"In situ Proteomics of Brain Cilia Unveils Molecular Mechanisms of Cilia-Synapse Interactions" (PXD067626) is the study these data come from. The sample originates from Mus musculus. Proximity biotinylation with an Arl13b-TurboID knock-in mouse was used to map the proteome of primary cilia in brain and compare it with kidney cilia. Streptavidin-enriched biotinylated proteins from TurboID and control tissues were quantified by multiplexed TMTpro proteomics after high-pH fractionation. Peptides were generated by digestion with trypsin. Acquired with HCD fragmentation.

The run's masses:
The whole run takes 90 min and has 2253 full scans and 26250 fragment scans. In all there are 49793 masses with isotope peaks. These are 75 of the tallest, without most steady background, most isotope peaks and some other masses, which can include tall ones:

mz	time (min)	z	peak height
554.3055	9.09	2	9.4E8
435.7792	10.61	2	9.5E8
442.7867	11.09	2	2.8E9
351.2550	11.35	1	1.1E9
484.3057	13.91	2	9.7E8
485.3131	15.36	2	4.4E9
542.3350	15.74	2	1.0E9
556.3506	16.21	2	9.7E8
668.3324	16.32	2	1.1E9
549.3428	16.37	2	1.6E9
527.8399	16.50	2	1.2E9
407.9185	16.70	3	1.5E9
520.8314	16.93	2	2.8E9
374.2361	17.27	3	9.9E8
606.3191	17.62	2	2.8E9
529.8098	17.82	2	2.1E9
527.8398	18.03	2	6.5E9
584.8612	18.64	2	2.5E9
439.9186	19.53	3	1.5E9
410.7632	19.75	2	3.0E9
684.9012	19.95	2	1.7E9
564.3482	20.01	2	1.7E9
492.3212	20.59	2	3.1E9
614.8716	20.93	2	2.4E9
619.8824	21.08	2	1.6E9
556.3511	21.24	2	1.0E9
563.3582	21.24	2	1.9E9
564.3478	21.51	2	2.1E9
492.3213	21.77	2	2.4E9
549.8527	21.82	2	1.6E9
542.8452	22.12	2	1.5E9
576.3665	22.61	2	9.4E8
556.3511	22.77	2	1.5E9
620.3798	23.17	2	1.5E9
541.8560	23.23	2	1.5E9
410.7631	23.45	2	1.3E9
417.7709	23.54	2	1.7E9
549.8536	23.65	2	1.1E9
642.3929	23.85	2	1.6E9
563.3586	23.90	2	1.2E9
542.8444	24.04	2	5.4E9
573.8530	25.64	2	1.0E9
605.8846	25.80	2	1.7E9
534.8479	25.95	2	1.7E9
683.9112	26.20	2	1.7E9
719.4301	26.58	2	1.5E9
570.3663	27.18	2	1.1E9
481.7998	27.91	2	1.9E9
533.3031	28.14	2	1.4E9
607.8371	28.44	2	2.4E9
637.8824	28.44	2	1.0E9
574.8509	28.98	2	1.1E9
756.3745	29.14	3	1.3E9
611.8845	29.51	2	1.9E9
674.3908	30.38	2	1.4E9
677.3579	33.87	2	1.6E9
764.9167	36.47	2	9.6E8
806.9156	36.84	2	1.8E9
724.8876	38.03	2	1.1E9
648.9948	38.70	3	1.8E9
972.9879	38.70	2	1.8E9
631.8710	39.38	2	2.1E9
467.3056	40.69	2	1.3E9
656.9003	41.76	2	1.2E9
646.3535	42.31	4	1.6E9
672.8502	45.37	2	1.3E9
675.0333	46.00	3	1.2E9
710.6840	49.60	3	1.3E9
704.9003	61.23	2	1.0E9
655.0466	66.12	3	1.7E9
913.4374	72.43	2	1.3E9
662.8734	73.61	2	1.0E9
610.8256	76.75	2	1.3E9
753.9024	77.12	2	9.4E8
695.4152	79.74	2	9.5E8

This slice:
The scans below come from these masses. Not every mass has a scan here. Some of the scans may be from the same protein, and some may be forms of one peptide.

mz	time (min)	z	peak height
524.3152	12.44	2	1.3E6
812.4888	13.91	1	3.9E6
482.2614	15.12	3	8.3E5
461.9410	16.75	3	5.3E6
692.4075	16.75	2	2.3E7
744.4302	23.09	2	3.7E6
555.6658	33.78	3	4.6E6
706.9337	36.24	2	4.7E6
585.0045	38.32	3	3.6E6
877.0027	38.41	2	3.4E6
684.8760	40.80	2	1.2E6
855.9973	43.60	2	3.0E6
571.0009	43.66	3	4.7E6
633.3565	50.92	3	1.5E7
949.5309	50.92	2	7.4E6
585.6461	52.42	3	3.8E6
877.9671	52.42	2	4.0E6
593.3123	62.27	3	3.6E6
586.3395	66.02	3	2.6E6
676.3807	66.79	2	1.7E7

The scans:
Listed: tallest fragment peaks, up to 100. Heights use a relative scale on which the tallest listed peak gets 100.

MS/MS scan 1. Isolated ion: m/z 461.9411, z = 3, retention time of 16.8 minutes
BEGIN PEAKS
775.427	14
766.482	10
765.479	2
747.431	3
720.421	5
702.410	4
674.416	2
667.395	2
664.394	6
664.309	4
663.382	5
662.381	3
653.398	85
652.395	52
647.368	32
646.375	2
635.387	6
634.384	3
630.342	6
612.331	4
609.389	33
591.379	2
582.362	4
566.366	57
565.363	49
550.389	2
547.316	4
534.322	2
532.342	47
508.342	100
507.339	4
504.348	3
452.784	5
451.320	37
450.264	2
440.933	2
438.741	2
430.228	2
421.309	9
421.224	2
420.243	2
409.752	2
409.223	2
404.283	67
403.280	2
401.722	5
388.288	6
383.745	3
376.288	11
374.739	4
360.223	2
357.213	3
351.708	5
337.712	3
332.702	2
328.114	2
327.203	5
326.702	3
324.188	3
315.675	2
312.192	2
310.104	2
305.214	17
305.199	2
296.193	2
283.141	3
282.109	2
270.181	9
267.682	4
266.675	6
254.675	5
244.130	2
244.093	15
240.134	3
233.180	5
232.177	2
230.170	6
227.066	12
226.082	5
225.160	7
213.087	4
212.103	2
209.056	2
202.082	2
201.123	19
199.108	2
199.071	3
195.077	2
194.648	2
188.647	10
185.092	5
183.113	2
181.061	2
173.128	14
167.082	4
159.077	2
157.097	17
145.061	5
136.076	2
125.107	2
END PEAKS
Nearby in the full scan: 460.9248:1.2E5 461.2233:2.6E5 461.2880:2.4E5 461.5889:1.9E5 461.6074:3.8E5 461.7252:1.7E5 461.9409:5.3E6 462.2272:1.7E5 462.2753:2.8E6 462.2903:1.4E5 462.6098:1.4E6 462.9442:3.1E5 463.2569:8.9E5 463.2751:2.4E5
Fragment matches: {"254.68": "y2^2", "296.19": "y3-H2O^2", "305.20": "y3^2", "305.21": "whole tag", "360.22": "y4-H2O^2", "376.29": "a1", "404.28": "b1", "451.32": "y1", "504.35": "a2", "508.34": "y2", "532.34": "b2", "591.38": "y3-H2O", "609.39": "y3", "630.34": "b3-NH3", "647.37": "b3", "720.42": "y4-NH3", "747.43": "a4", "775.43": "b4"}
Interpretation: (tmtpro)-VQDQTGK(tmtpro) (0.98)

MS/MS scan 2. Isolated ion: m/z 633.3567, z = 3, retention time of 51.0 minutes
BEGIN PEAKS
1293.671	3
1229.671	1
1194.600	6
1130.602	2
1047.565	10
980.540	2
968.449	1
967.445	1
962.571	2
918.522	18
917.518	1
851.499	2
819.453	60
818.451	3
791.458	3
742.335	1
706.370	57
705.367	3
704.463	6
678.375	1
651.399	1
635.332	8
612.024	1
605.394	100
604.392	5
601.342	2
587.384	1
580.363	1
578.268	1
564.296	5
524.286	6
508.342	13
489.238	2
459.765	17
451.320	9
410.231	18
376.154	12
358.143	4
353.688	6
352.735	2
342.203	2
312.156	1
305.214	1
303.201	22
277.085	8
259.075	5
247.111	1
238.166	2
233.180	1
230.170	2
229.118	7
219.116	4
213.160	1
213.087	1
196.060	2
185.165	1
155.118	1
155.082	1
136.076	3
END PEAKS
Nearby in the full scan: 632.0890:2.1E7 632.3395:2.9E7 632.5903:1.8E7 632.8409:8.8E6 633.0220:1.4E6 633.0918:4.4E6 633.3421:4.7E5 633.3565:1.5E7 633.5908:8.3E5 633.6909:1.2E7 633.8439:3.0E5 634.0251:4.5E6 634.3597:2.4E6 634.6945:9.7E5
Fragment matches: {"155.08": "internal-PG", "185.17": "internal-IV-CO", "213.16": "internal-IV", "219.12": "internal-M(ox)V-CO", "229.12": "internal-VE", "247.11": "internal-M(ox)V", "259.08": "internal-EM(ox)-H2O", "277.09": "internal-EM(ox)", "303.20": "y3^2", "305.21": "whole tag", "342.20": "internal-IVE", "352.74": "y4^2", "358.14": "internal-VEM(ox)-H2O", "376.15": "internal-VEM(ox)", "451.32": "y1", "489.24": "internal-IVEM(ox)", "508.34": "y2", "564.30": "b3", "587.38": "y3-H2O", "605.39": "y3", "612.02": "parent-CH4SO^3", "635.33": "b4", "678.38": "a5", "704.46": "y4", "706.37": "b5", "791.46": "a6", "819.45": "b6", "851.50": "y5", "918.52": "b7", "980.54": "y6", "1047.57": "b8", "1130.60": "b9-CH4SO", "1194.60": "b9", "1229.67": "b10-CH4SO", "1293.67": "b10"}
Interpretation: (tmtpro)-SGDAAIVEM(ox)VPGK(tmtpro) (0.99)

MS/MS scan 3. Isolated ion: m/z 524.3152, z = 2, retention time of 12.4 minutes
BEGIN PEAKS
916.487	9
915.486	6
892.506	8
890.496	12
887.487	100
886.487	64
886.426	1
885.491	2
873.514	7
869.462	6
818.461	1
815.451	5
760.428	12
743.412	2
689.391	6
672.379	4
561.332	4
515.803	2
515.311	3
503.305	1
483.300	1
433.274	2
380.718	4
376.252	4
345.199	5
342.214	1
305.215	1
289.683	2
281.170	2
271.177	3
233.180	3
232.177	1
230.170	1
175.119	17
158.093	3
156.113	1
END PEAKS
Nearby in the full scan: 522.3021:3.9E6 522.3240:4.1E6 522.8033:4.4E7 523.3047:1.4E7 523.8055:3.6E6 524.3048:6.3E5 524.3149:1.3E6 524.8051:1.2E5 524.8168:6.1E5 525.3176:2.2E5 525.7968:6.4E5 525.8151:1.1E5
Fragment matches: {"158.09": "y1-NH3", "175.12": "y1", "271.18": "y2-NH3", "305.22": "whole tag", "342.21": "y3-NH3", "376.25": "b1", "433.27": "b2", "515.31": "parent-H2O^2", "515.80": "parent-NH3^2", "561.33": "b3", "672.38": "y6", "689.39": "b4", "760.43": "b5", "873.51": "b6"}
Interpretation: (tmtpro)-AGQQALR (0.99)

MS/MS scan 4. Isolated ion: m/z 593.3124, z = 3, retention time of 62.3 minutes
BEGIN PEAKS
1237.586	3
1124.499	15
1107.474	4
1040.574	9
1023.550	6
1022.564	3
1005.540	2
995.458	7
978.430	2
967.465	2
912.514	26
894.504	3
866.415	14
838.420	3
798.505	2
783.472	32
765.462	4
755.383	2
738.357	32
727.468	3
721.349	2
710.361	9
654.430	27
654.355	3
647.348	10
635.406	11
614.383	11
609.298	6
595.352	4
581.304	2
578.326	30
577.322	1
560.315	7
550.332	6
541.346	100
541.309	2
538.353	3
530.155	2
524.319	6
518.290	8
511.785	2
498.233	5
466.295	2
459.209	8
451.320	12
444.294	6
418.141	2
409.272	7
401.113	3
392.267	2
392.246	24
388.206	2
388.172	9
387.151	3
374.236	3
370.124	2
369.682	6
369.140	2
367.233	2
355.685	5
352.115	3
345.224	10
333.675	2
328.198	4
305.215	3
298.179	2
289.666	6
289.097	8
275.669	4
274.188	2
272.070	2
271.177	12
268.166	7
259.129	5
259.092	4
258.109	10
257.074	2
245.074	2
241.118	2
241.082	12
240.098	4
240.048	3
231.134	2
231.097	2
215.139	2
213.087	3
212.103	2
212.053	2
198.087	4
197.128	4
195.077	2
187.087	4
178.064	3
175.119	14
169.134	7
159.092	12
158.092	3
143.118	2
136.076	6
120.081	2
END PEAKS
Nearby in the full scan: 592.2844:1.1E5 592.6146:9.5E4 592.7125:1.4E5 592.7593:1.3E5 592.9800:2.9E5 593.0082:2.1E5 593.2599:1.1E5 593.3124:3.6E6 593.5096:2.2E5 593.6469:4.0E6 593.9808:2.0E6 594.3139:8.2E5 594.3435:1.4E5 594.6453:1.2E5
Fragment matches: {"158.09": "y1-NH3", "159.09": "imm W", "169.13": "internal-PV-CO", "175.12": "y1", "197.13": "internal-PV", "231.10": "internal-EE-CO", "240.10": "internal-QE-H2O", "241.08": "internal-EE-H2O", "258.11": "internal-QE", "259.09": "internal-EE", "268.17": "internal-PVA", "271.18": "y5^2", "274.19": "y2", "289.10": "internal-C(cam)Q", "305.22": "whole tag", "328.20": "y3-NH3", "345.22": "y3", "367.23": "internal-PVAV", "369.14": "internal-QEE-H2O", "387.15": "internal-QEE", "392.25": "b1", "418.14": "internal-C(cam)QE", "444.29": "y4", "511.79": "y9-H2O^2", "524.32": "y5-NH3", "541.35": "y5", "550.33": "a2", "560.32": "b2-H2O", "578.33": "b2", "654.43": "y6", "710.36": "a3", "738.36": "b3", "765.46": "y7-H2O", "783.47": "y7", "838.42": "a4", "866.42": "b4", "894.50": "y8-H2O", "912.51": "y8", "967.47": "a5", "978.43": "b5-NH3", "995.46": "b5", "1022.56": "y9-H2O", "1023.55": "y9-NH3", "1040.57": "y9", "1107.47": "b6-NH3", "1124.50": "b6", "1237.59": "b7"}
Interpretation: (tmtpro)-SWC(cam)QEELPVAVR (0.99)

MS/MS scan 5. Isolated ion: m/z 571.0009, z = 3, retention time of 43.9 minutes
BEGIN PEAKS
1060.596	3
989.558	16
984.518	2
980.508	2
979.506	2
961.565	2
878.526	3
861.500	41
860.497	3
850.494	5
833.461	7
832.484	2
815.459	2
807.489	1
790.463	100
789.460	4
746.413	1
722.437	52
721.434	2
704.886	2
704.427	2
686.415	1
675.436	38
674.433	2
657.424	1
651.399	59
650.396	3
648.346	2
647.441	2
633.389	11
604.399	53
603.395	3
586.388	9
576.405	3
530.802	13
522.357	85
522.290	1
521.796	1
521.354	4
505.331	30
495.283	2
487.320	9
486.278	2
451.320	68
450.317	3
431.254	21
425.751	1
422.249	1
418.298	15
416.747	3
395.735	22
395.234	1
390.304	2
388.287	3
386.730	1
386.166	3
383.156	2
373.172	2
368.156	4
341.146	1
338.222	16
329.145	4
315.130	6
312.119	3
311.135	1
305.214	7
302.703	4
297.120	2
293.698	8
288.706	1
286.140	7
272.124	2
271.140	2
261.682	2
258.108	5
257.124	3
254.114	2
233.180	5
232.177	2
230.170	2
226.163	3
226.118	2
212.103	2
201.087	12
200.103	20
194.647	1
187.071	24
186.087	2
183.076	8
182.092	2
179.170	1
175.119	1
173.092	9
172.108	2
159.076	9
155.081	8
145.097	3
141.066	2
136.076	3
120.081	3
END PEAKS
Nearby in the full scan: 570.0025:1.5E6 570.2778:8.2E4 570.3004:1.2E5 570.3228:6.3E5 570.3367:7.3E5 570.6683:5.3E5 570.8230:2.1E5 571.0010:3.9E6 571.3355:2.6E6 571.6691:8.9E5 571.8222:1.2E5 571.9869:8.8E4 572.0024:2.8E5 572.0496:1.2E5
Fragment matches: {"159.08": "internal-AD-CO", "172.11": "internal-AQ-CO", "173.09": "internal-AE-CO", "183.08": "internal-AE-H2O", "187.07": "internal-AD", "200.10": "internal-AQ", "201.09": "internal-AE", "226.16": "y1^2", "254.11": "internal-AEA-H2O", "258.11": "internal-ADA", "261.68": "y2^2", "271.14": "internal-AQA", "272.12": "internal-AEA", "286.14": "internal-VAD", "305.21": "whole tag", "311.14": "internal-QAE-H2O", "315.13": "internal-DAQ", "329.15": "internal-QAE", "373.17": "internal-SVAD", "386.17": "internal-ADAQ", "390.30": "a1", "416.75": "y5-H2O^2", "418.30": "b1", "425.75": "y5^2", "451.32": "y1", "487.32": "b2-H2O", "505.33": "b2", "522.36": "y2", "576.41": "a3", "586.39": "b3-H2O", "604.40": "b3", "633.39": "y3-H2O", "647.44": "a4", "651.40": "y3", "657.42": "b4-H2O", "675.44": "b4", "704.43": "y4-H2O", "722.44": "y4", "790.46": "b5", "832.48": "y5-H2O", "833.46": "y5-NH3", "850.49": "y5", "861.50": "b6", "961.57": "a7", "989.56": "b7", "1060.60": "b8"}
Interpretation: (tmtpro)-LSVADAQAEAK(tmtpro) (0.99)

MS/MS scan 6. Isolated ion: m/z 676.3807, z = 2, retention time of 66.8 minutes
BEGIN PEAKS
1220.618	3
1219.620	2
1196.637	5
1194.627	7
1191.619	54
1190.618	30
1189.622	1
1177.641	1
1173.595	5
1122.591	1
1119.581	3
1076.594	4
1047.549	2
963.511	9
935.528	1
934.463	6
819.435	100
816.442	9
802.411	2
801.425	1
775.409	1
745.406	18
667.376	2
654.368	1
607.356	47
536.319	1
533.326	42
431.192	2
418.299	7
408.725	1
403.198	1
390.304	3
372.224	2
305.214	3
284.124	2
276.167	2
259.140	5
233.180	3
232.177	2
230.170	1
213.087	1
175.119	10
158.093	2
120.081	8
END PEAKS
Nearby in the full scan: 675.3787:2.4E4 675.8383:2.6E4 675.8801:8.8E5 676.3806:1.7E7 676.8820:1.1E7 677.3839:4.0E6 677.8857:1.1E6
Fragment matches: {"120.08": "imm F", "158.09": "y1-NH3", "175.12": "y1", "213.09": "internal-DP", "259.14": "y2-NH3", "276.17": "y2", "284.12": "internal-PDA", "305.21": "whole tag", "372.22": "y3-NH3", "390.30": "a1", "418.30": "b1", "431.19": "internal-PDAF", "533.33": "b2", "536.32": "y4", "607.36": "y5", "667.38": "parent-H2O^2", "745.41": "b4", "801.43": "y7-H2O", "802.41": "y7-NH3", "816.44": "b5", "819.44": "y7", "934.46": "y8", "963.51": "b6", "1076.59": "b7", "1177.64": "b8"}
Interpretation: (tmtpro)-IDPDAFITR (0.99)

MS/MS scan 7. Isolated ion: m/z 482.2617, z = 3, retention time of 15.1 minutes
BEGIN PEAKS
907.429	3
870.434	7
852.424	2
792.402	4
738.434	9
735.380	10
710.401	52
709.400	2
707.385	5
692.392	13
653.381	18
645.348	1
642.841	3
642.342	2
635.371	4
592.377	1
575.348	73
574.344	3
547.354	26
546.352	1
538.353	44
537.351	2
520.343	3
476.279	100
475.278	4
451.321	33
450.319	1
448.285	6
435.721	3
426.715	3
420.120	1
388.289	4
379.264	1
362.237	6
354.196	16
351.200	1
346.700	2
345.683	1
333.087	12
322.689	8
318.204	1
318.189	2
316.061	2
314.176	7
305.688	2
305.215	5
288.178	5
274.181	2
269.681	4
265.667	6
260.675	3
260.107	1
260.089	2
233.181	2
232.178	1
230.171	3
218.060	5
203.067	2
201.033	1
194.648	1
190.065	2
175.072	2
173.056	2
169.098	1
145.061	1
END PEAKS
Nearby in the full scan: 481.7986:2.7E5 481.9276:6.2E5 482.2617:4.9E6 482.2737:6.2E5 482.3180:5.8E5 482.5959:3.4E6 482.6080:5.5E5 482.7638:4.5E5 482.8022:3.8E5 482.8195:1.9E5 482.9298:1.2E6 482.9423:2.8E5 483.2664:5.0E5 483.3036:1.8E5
Fragment matches: {"145.06": "internal-GD-CO", "173.06": "internal-GD", "175.07": "internal-DS-CO", "190.07": "internal-C(cam)G-CO", "203.07": "internal-DS", "218.06": "internal-C(cam)G", "260.09": "internal-GDS", "260.11": "internal-VC(cam)", "260.68": "y2-H2O^2", "269.68": "y2^2", "305.22": "whole tag", "318.19": "y3-H2O^2", "333.09": "internal-C(cam)GD", "346.70": "y4-H2O^2", "362.24": "b1", "420.12": "internal-C(cam)GDS", "426.72": "y5-H2O^2", "435.72": "y5^2", "448.29": "a2", "451.32": "y1", "476.28": "b2", "520.34": "y2-H2O", "538.35": "y2", "547.35": "a3", "575.35": "b3", "635.37": "y3-H2O", "653.38": "y3", "692.39": "y4-H2O", "707.39": "a4", "710.40": "y4", "735.38": "b4", "792.40": "b5", "852.42": "y5-H2O", "870.43": "y5", "907.43": "b6"}
Interpretation: (tmtpro)-GNVC(cam)GDSK(tmtpro) (0.99)

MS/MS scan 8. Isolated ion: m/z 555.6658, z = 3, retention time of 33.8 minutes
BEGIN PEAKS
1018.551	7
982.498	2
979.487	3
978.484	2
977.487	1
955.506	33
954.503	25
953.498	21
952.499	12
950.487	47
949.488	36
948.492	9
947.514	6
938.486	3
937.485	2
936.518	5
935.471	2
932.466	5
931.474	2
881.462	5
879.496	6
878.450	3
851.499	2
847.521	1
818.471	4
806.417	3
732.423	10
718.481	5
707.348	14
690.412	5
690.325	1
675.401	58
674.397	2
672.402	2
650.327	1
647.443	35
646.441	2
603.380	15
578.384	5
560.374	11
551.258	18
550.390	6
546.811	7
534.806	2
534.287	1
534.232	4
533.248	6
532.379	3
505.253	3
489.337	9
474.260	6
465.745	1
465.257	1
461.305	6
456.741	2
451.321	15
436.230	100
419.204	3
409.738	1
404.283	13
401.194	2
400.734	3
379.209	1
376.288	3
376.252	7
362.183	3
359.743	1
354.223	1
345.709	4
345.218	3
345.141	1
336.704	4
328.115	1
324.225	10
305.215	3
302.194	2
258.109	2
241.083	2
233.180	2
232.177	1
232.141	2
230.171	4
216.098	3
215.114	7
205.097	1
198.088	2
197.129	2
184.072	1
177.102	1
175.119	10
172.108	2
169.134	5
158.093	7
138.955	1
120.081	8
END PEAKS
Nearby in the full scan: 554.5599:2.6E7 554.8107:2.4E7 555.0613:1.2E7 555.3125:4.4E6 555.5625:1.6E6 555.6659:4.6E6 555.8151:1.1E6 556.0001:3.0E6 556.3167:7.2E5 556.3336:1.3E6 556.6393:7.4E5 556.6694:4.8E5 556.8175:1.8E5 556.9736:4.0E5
Fragment matches: {"305.22": "whole tag", "324.23": "y3^2", "359.74": "y4^2", "376.25": "b1", "451.32": "y1", "489.34": "b2", "532.38": "y2-H2O", "550.39": "y2", "603.38": "b3", "647.44": "y3", "672.40": "b4-H2O", "690.41": "b4", "718.48": "y4", "818.47": "b5", "847.52": "y5", "947.51": "b6", "1018.55": "b7"}
Interpretation: (tmtpro)-AINSQEAPVK(tmtpro) (0.99)

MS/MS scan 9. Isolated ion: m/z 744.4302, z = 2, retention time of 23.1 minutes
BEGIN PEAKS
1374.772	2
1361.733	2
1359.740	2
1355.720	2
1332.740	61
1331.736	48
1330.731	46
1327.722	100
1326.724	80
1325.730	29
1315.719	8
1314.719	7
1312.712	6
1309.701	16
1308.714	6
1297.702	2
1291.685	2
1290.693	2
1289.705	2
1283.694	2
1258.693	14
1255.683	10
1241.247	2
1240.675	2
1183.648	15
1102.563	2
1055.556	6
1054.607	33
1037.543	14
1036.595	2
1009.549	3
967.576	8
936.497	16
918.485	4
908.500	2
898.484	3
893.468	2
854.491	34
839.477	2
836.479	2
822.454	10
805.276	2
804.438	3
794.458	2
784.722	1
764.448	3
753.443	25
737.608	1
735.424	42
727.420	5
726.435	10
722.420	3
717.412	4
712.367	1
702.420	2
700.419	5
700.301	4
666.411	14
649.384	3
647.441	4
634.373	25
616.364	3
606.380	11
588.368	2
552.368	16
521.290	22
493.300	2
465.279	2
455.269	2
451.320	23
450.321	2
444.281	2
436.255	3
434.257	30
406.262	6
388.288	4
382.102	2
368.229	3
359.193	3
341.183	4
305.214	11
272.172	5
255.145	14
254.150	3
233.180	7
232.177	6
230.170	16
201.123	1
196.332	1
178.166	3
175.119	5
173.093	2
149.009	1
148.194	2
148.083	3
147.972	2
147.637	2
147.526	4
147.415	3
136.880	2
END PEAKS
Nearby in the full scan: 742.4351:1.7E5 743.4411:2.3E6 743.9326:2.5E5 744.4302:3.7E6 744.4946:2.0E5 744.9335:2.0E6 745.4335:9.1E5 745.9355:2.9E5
Fragment matches: {"305.21": "whole tag", "406.26": "a1", "434.26": "b1", "451.32": "y1", "493.30": "a2", "521.29": "b2", "552.37": "y2", "606.38": "a3", "616.36": "b3-H2O", "634.37": "b3", "649.38": "y3-NH3", "666.41": "y3", "717.41": "b4-H2O", "735.42": "b4", "753.44": "y4", "794.46": "a5", "804.44": "b5-H2O", "822.45": "b5", "836.48": "y5-H2O", "854.49": "y5", "908.50": "a6", "918.49": "b6-H2O", "936.50": "b6", "967.58": "y6", "1009.55": "a7", "1036.60": "y7-H2O", "1037.54": "b7", "1054.61": "y7"}
Interpretation: (tmtpro)-ESITSNTK(tmtpro) (0.99)

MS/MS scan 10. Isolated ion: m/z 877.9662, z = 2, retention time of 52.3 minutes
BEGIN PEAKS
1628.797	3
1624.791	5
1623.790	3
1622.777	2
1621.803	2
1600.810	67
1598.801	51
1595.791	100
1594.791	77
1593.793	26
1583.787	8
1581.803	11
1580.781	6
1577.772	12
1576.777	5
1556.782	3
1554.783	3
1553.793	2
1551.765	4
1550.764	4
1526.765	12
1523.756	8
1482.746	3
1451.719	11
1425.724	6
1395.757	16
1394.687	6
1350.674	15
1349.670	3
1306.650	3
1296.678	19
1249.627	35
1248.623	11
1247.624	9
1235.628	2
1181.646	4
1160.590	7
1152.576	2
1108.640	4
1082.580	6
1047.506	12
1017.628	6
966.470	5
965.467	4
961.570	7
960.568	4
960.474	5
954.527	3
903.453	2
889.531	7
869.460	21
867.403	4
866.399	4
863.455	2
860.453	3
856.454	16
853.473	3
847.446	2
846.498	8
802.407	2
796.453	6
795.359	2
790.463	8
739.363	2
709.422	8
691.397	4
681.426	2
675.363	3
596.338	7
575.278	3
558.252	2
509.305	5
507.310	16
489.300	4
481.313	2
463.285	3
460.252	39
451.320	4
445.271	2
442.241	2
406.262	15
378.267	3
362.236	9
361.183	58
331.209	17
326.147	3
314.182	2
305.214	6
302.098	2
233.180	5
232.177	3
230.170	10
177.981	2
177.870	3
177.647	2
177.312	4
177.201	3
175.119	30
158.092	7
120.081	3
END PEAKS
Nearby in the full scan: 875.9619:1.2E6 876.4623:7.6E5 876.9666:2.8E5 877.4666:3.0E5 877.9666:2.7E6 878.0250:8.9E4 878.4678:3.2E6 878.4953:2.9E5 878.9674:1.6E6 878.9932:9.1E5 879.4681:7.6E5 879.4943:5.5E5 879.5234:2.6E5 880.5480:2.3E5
Fragment matches: {"120.08": "imm F", "158.09": "y1-NH3", "175.12": "y1", "302.10": "internal-DGE", "305.21": "whole tag", "361.18": "y3", "378.27": "a1", "406.26": "b1", "489.30": "b2-H2O", "507.31": "b2", "691.40": "b4", "790.46": "b5", "795.36": "y7", "866.40": "y8", "867.40": "y8 M+1", "869.46": "parent-NH3^2", "889.53": "b6", "960.57": "b7", "965.47": "y9", "966.47": "y9 M+1", "1047.51": "y10-NH3", "1248.62": "y12", "1349.67": "y13"}
Interpretation: (tmtpro)-TTPSVVAFTADGER (0.99)

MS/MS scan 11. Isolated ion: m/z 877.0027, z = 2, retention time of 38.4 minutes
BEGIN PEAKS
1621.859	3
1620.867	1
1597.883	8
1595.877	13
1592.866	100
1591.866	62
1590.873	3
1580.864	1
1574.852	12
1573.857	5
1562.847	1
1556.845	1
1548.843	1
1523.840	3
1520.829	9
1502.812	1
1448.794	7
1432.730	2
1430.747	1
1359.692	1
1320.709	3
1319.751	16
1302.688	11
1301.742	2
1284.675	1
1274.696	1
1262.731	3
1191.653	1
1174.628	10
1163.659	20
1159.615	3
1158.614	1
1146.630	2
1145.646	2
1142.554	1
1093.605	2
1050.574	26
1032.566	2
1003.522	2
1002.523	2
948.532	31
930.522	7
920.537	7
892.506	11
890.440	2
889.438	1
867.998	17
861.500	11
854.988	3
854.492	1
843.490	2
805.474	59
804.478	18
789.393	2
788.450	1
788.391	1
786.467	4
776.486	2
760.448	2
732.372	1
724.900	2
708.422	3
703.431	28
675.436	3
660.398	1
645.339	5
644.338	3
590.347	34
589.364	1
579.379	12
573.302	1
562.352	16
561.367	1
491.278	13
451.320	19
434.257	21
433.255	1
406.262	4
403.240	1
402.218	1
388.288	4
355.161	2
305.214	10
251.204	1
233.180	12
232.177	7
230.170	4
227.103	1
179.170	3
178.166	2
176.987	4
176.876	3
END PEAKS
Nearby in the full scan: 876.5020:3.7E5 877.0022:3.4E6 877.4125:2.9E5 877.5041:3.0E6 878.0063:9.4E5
Fragment matches: {"227.10": "internal-PE", "305.21": "whole tag", "355.16": "internal-PEQ", "406.26": "a1", "434.26": "b1", "451.32": "y1", "491.28": "b2", "561.37": "y2-H2O", "562.35": "a3", "579.38": "y2", "590.35": "b3", "675.44": "a4", "703.43": "b4", "708.42": "y3", "776.49": "a5", "786.47": "b5-H2O", "788.45": "y4-NH3", "804.48": "b5", "805.47": "y4", "843.49": "b6-H2O", "861.50": "b6", "868.00": "parent-H2O^2", "892.51": "y5", "920.54": "a7", "930.52": "b7-H2O", "948.53": "b7", "1032.57": "y7-H2O", "1050.57": "y7", "1145.65": "y8-H2O", "1146.63": "y8-NH3", "1163.66": "y8", "1174.63": "b9", "1262.73": "y9", "1274.70": "a10", "1284.68": "b10-H2O", "1301.74": "y10-H2O", "1302.69": "b10", "1319.75": "y10"}
Interpretation: (tmtpro)-EGVLTGSPEQK(tmtpro) (0.99)

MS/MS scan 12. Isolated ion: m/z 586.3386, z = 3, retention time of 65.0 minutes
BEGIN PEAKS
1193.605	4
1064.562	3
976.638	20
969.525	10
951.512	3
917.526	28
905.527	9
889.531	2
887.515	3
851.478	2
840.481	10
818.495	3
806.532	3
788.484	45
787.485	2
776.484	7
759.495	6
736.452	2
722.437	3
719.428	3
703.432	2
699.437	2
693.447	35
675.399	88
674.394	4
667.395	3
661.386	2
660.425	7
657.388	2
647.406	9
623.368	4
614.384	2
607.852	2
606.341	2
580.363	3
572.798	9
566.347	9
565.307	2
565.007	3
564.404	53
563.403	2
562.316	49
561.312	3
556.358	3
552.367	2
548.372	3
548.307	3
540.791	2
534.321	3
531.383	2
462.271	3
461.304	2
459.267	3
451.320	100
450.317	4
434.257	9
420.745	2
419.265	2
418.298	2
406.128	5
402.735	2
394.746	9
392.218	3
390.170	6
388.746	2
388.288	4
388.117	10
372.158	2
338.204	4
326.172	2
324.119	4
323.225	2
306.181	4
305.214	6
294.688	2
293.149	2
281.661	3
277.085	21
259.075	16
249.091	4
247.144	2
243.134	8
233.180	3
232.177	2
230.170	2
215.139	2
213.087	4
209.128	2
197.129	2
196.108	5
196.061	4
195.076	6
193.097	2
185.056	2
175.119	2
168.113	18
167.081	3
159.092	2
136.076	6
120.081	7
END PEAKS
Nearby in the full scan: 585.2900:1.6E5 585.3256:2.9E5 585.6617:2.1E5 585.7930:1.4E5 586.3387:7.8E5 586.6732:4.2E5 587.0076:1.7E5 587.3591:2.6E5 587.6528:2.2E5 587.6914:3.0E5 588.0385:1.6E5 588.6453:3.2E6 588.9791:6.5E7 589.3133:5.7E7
Fragment matches: {"215.14": "internal-IE-CO", "243.13": "internal-IE", "249.09": "internal-EM(ox)-CO", "259.08": "internal-EM(ox)-H2O", "277.09": "internal-EM(ox)", "305.21": "whole tag", "372.16": "internal-IEM(ox)-H2O", "388.12": "internal-EM(ox)E-H2O", "388.75": "y4-CH4SO^2", "390.17": "internal-IEM(ox)", "406.13": "internal-EM(ox)E", "420.75": "y4^2", "434.26": "b1", "451.32": "y1", "534.32": "a2", "562.32": "b2", "564.40": "y2", "565.01": "parent-CH4SO^3", "647.41": "a3", "657.39": "b3-H2O", "675.40": "b3", "693.45": "y3", "776.48": "y4-CH4SO", "788.48": "b4", "840.48": "y4", "889.53": "a5", "905.53": "y5-CH4SO", "917.53": "b5", "951.51": "y5-H2O", "969.53": "y5", "1064.56": "b6", "1193.61": "b7"}
Interpretation: (tmtpro)-EQIIEM(ox)ELK(tmtpro) (0.99)

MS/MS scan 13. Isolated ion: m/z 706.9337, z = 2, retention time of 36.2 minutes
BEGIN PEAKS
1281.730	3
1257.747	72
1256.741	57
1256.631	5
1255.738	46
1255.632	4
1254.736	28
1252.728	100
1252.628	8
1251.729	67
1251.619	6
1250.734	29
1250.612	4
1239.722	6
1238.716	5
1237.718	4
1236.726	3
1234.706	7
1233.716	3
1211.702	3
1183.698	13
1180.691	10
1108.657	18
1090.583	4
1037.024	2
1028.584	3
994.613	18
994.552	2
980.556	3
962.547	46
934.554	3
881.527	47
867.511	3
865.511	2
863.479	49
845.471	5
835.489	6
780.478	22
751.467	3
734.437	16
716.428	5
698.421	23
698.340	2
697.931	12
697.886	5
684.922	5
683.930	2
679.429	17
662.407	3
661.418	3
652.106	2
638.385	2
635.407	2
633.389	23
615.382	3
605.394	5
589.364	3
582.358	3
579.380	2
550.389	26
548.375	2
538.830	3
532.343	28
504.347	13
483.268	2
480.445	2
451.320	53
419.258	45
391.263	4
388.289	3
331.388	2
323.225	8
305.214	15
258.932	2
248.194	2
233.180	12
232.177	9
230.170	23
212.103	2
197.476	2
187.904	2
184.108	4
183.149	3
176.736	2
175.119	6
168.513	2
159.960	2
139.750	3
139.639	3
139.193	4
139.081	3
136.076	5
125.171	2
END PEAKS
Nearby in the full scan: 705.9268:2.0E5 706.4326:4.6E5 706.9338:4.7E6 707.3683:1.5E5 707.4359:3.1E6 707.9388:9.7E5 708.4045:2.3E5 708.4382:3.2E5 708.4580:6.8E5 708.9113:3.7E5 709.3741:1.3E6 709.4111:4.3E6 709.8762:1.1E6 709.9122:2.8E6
Fragment matches: {"305.21": "whole tag", "391.26": "a1", "419.26": "b1", "451.32": "y1", "504.35": "a2", "532.34": "b2", "550.39": "y2", "605.39": "a3", "615.38": "b3-H2O", "633.39": "b3", "661.42": "y3-H2O", "662.41": "y3-NH3", "679.43": "y3", "697.93": "parent-H2O^2", "698.42": "parent-NH3^2", "716.43": "b4-H2O", "734.44": "b4", "780.48": "y4", "835.49": "a5", "845.47": "b5-H2O", "863.48": "b5", "881.53": "y5", "934.55": "a6", "962.55": "b6", "994.61": "y6"}
Interpretation: (tmtpro)-NITTEVK(tmtpro) (0.99)

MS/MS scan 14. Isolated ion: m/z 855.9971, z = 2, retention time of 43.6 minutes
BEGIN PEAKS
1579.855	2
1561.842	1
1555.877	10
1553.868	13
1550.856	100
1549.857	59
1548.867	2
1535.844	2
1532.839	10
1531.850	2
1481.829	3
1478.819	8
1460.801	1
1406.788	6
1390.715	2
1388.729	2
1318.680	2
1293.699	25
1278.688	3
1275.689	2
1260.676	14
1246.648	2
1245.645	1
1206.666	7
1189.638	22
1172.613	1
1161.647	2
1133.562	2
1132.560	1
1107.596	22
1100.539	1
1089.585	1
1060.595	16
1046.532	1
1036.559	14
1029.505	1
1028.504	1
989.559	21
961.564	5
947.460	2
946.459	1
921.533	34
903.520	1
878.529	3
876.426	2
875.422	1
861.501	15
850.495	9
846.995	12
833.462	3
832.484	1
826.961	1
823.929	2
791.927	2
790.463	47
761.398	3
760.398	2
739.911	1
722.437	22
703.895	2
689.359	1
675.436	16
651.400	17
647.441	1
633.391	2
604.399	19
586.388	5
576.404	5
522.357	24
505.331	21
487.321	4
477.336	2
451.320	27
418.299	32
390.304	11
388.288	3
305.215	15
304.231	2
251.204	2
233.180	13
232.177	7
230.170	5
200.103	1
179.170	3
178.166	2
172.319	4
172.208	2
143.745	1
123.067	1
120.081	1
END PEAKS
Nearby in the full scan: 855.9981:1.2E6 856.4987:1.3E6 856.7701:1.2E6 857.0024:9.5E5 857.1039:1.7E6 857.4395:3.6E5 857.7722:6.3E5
The same neutral mass as scan 5, at another charge and at about the same time. Shared peaks include scan 5's b6, b7, b8, y1, y2, y3, y4 and y5.
Fragment matches: {"200.10": "internal-AQ", "305.22": "whole tag", "390.30": "a1", "418.30": "b1", "451.32": "y1", "477.34": "a2", "487.32": "b2-H2O", "505.33": "b2", "522.36": "y2", "576.40": "a3", "586.39": "b3-H2O", "604.40": "b3", "633.39": "y3-H2O", "647.44": "a4", "651.40": "y3", "675.44": "b4", "722.44": "y4", "790.46": "b5", "832.48": "y5-H2O", "833.46": "y5-NH3", "847.00": "parent-H2O^2", "850.50": "y5", "861.50": "b6", "903.52": "y6-H2O", "921.53": "y6", "961.56": "a7", "989.56": "b7", "1036.56": "y7", "1060.60": "b8", "1089.59": "y8-H2O", "1107.60": "y8", "1161.65": "a9", "1172.61": "b9-NH3", "1189.64": "b9", "1206.67": "y9", "1260.68": "b10", "1275.69": "y10-H2O", "1293.70": "y10"}
Interpretation: (tmtpro)-LSVADAQAEAK(tmtpro) (0.99)

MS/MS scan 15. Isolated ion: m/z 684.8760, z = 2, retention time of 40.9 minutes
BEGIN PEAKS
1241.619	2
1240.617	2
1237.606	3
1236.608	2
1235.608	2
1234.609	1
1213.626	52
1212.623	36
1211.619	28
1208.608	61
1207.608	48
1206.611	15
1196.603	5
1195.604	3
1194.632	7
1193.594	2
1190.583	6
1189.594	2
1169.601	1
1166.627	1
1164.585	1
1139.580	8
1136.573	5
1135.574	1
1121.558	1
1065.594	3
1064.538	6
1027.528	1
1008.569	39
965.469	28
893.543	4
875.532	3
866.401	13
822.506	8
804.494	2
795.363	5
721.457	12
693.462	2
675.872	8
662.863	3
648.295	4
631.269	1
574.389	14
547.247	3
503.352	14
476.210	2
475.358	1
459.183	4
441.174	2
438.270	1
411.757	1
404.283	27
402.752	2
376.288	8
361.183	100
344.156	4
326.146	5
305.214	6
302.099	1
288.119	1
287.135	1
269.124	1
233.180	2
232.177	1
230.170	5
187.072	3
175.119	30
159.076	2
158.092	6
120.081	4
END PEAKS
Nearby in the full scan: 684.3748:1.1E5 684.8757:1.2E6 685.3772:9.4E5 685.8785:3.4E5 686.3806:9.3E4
Against scan 10, this peptide measures about 386.18 Da lighter. Recurring here: that scan's y1, y3, y7, y8 and y9. Shifted by that mass: scan 10's b5 to 404.28 (b1 here), b6 to 503.35 (b2 here), b7 to 574.39 (b3 here).
Fragment matches: {"120.08": "imm F", "158.09": "y1-NH3", "159.08": "internal-AD-CO", "175.12": "y1", "187.07": "internal-AD", "287.14": "y2-NH3", "288.12": "internal-TAD", "302.10": "internal-DGE", "305.21": "whole tag", "344.16": "y3-NH3", "361.18": "y3", "376.29": "a1", "404.28": "b1", "459.18": "y4-NH3", "475.36": "a2", "476.21": "y4", "503.35": "b2", "547.25": "y5", "574.39": "b3", "631.27": "y6-NH3", "648.30": "y6", "675.87": "parent-H2O^2", "693.46": "a4", "721.46": "b4", "795.36": "y7", "804.49": "b5-H2O", "822.51": "b5", "866.40": "y8", "875.53": "b6-H2O", "893.54": "b6", "965.47": "y9", "1008.57": "b7", "1065.59": "b8", "1194.63": "b9"}
Interpretation: (tmtpro)-VVAFTADGER (0.99)

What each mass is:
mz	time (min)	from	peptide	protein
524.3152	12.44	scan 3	(tmtpro)-AGQQALR	Gcn1
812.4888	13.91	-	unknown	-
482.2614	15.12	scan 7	(tmtpro)-GNVC(cam)GDSK(tmtpro)	Eef1a2
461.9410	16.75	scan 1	(tmtpro)-VQDQTGK(tmtpro)	Dmxl1
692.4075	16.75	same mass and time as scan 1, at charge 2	(tmtpro)-VQDQTGK(tmtpro)	Dmxl1
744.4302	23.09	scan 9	(tmtpro)-ESITSNTK(tmtpro)	Dmxl1
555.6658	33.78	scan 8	(tmtpro)-AINSQEAPVK(tmtpro)	Hip1r
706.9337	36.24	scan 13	(tmtpro)-NITTEVK(tmtpro)	Eef1a2
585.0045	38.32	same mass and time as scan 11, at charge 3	(tmtpro)-EGVLTGSPEQK(tmtpro)	Gcn1
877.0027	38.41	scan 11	(tmtpro)-EGVLTGSPEQK(tmtpro)	Gcn1
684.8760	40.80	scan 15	(tmtpro)-VVAFTADGER	Hspa9
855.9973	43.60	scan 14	(tmtpro)-LSVADAQAEAK(tmtpro)	Gcn1
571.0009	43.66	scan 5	(tmtpro)-LSVADAQAEAK(tmtpro)	Gcn1
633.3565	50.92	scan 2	(tmtpro)-SGDAAIVEM(ox)VPGK(tmtpro)	Eef1a2
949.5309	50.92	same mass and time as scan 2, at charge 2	(tmtpro)-SGDAAIVEM(ox)VPGK(tmtpro)	Eef1a2
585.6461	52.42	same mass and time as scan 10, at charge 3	(tmtpro)-TTPSVVAFTADGER	Hspa9
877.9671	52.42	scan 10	(tmtpro)-TTPSVVAFTADGER	Hspa9
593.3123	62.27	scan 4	(tmtpro)-SWC(cam)QEELPVAVR	Gcn1
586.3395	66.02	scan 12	(tmtpro)-EQIIEM(ox)ELK(tmtpro)	Gcn1
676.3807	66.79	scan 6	(tmtpro)-IDPDAFITR	Gcn1

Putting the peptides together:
- Scans 1 and 9: 2 peptides of DmX-like protein 1 (Dmxl1, Q6PNC0). These scans cover residues 1127-1134 and 1169-1175 of its 3013 residues.
- Scans 2, 7 and 13: 3 peptides of Elongation factor 1-alpha 2 (Eef1a2, P62631). These scans cover residues 284-290, 323-330 and 396-408 of its 463 residues.
- Scans 3, 4, 5, 6, 11, 12 and 14: 6 peptides of Stalled ribosome sensor GCN1 (Gcn1, E9PVA8). These scans cover residues 499-509, 696-704, 803-811, 937-948, 1557-1563 and 2270-2280 of its 2671 residues.
- Scans 10 and 15: 2 peptides of Stress-70 protein, mitochondrial (Hspa9, P38647). These scans cover residues 86-99 of its 679 residues.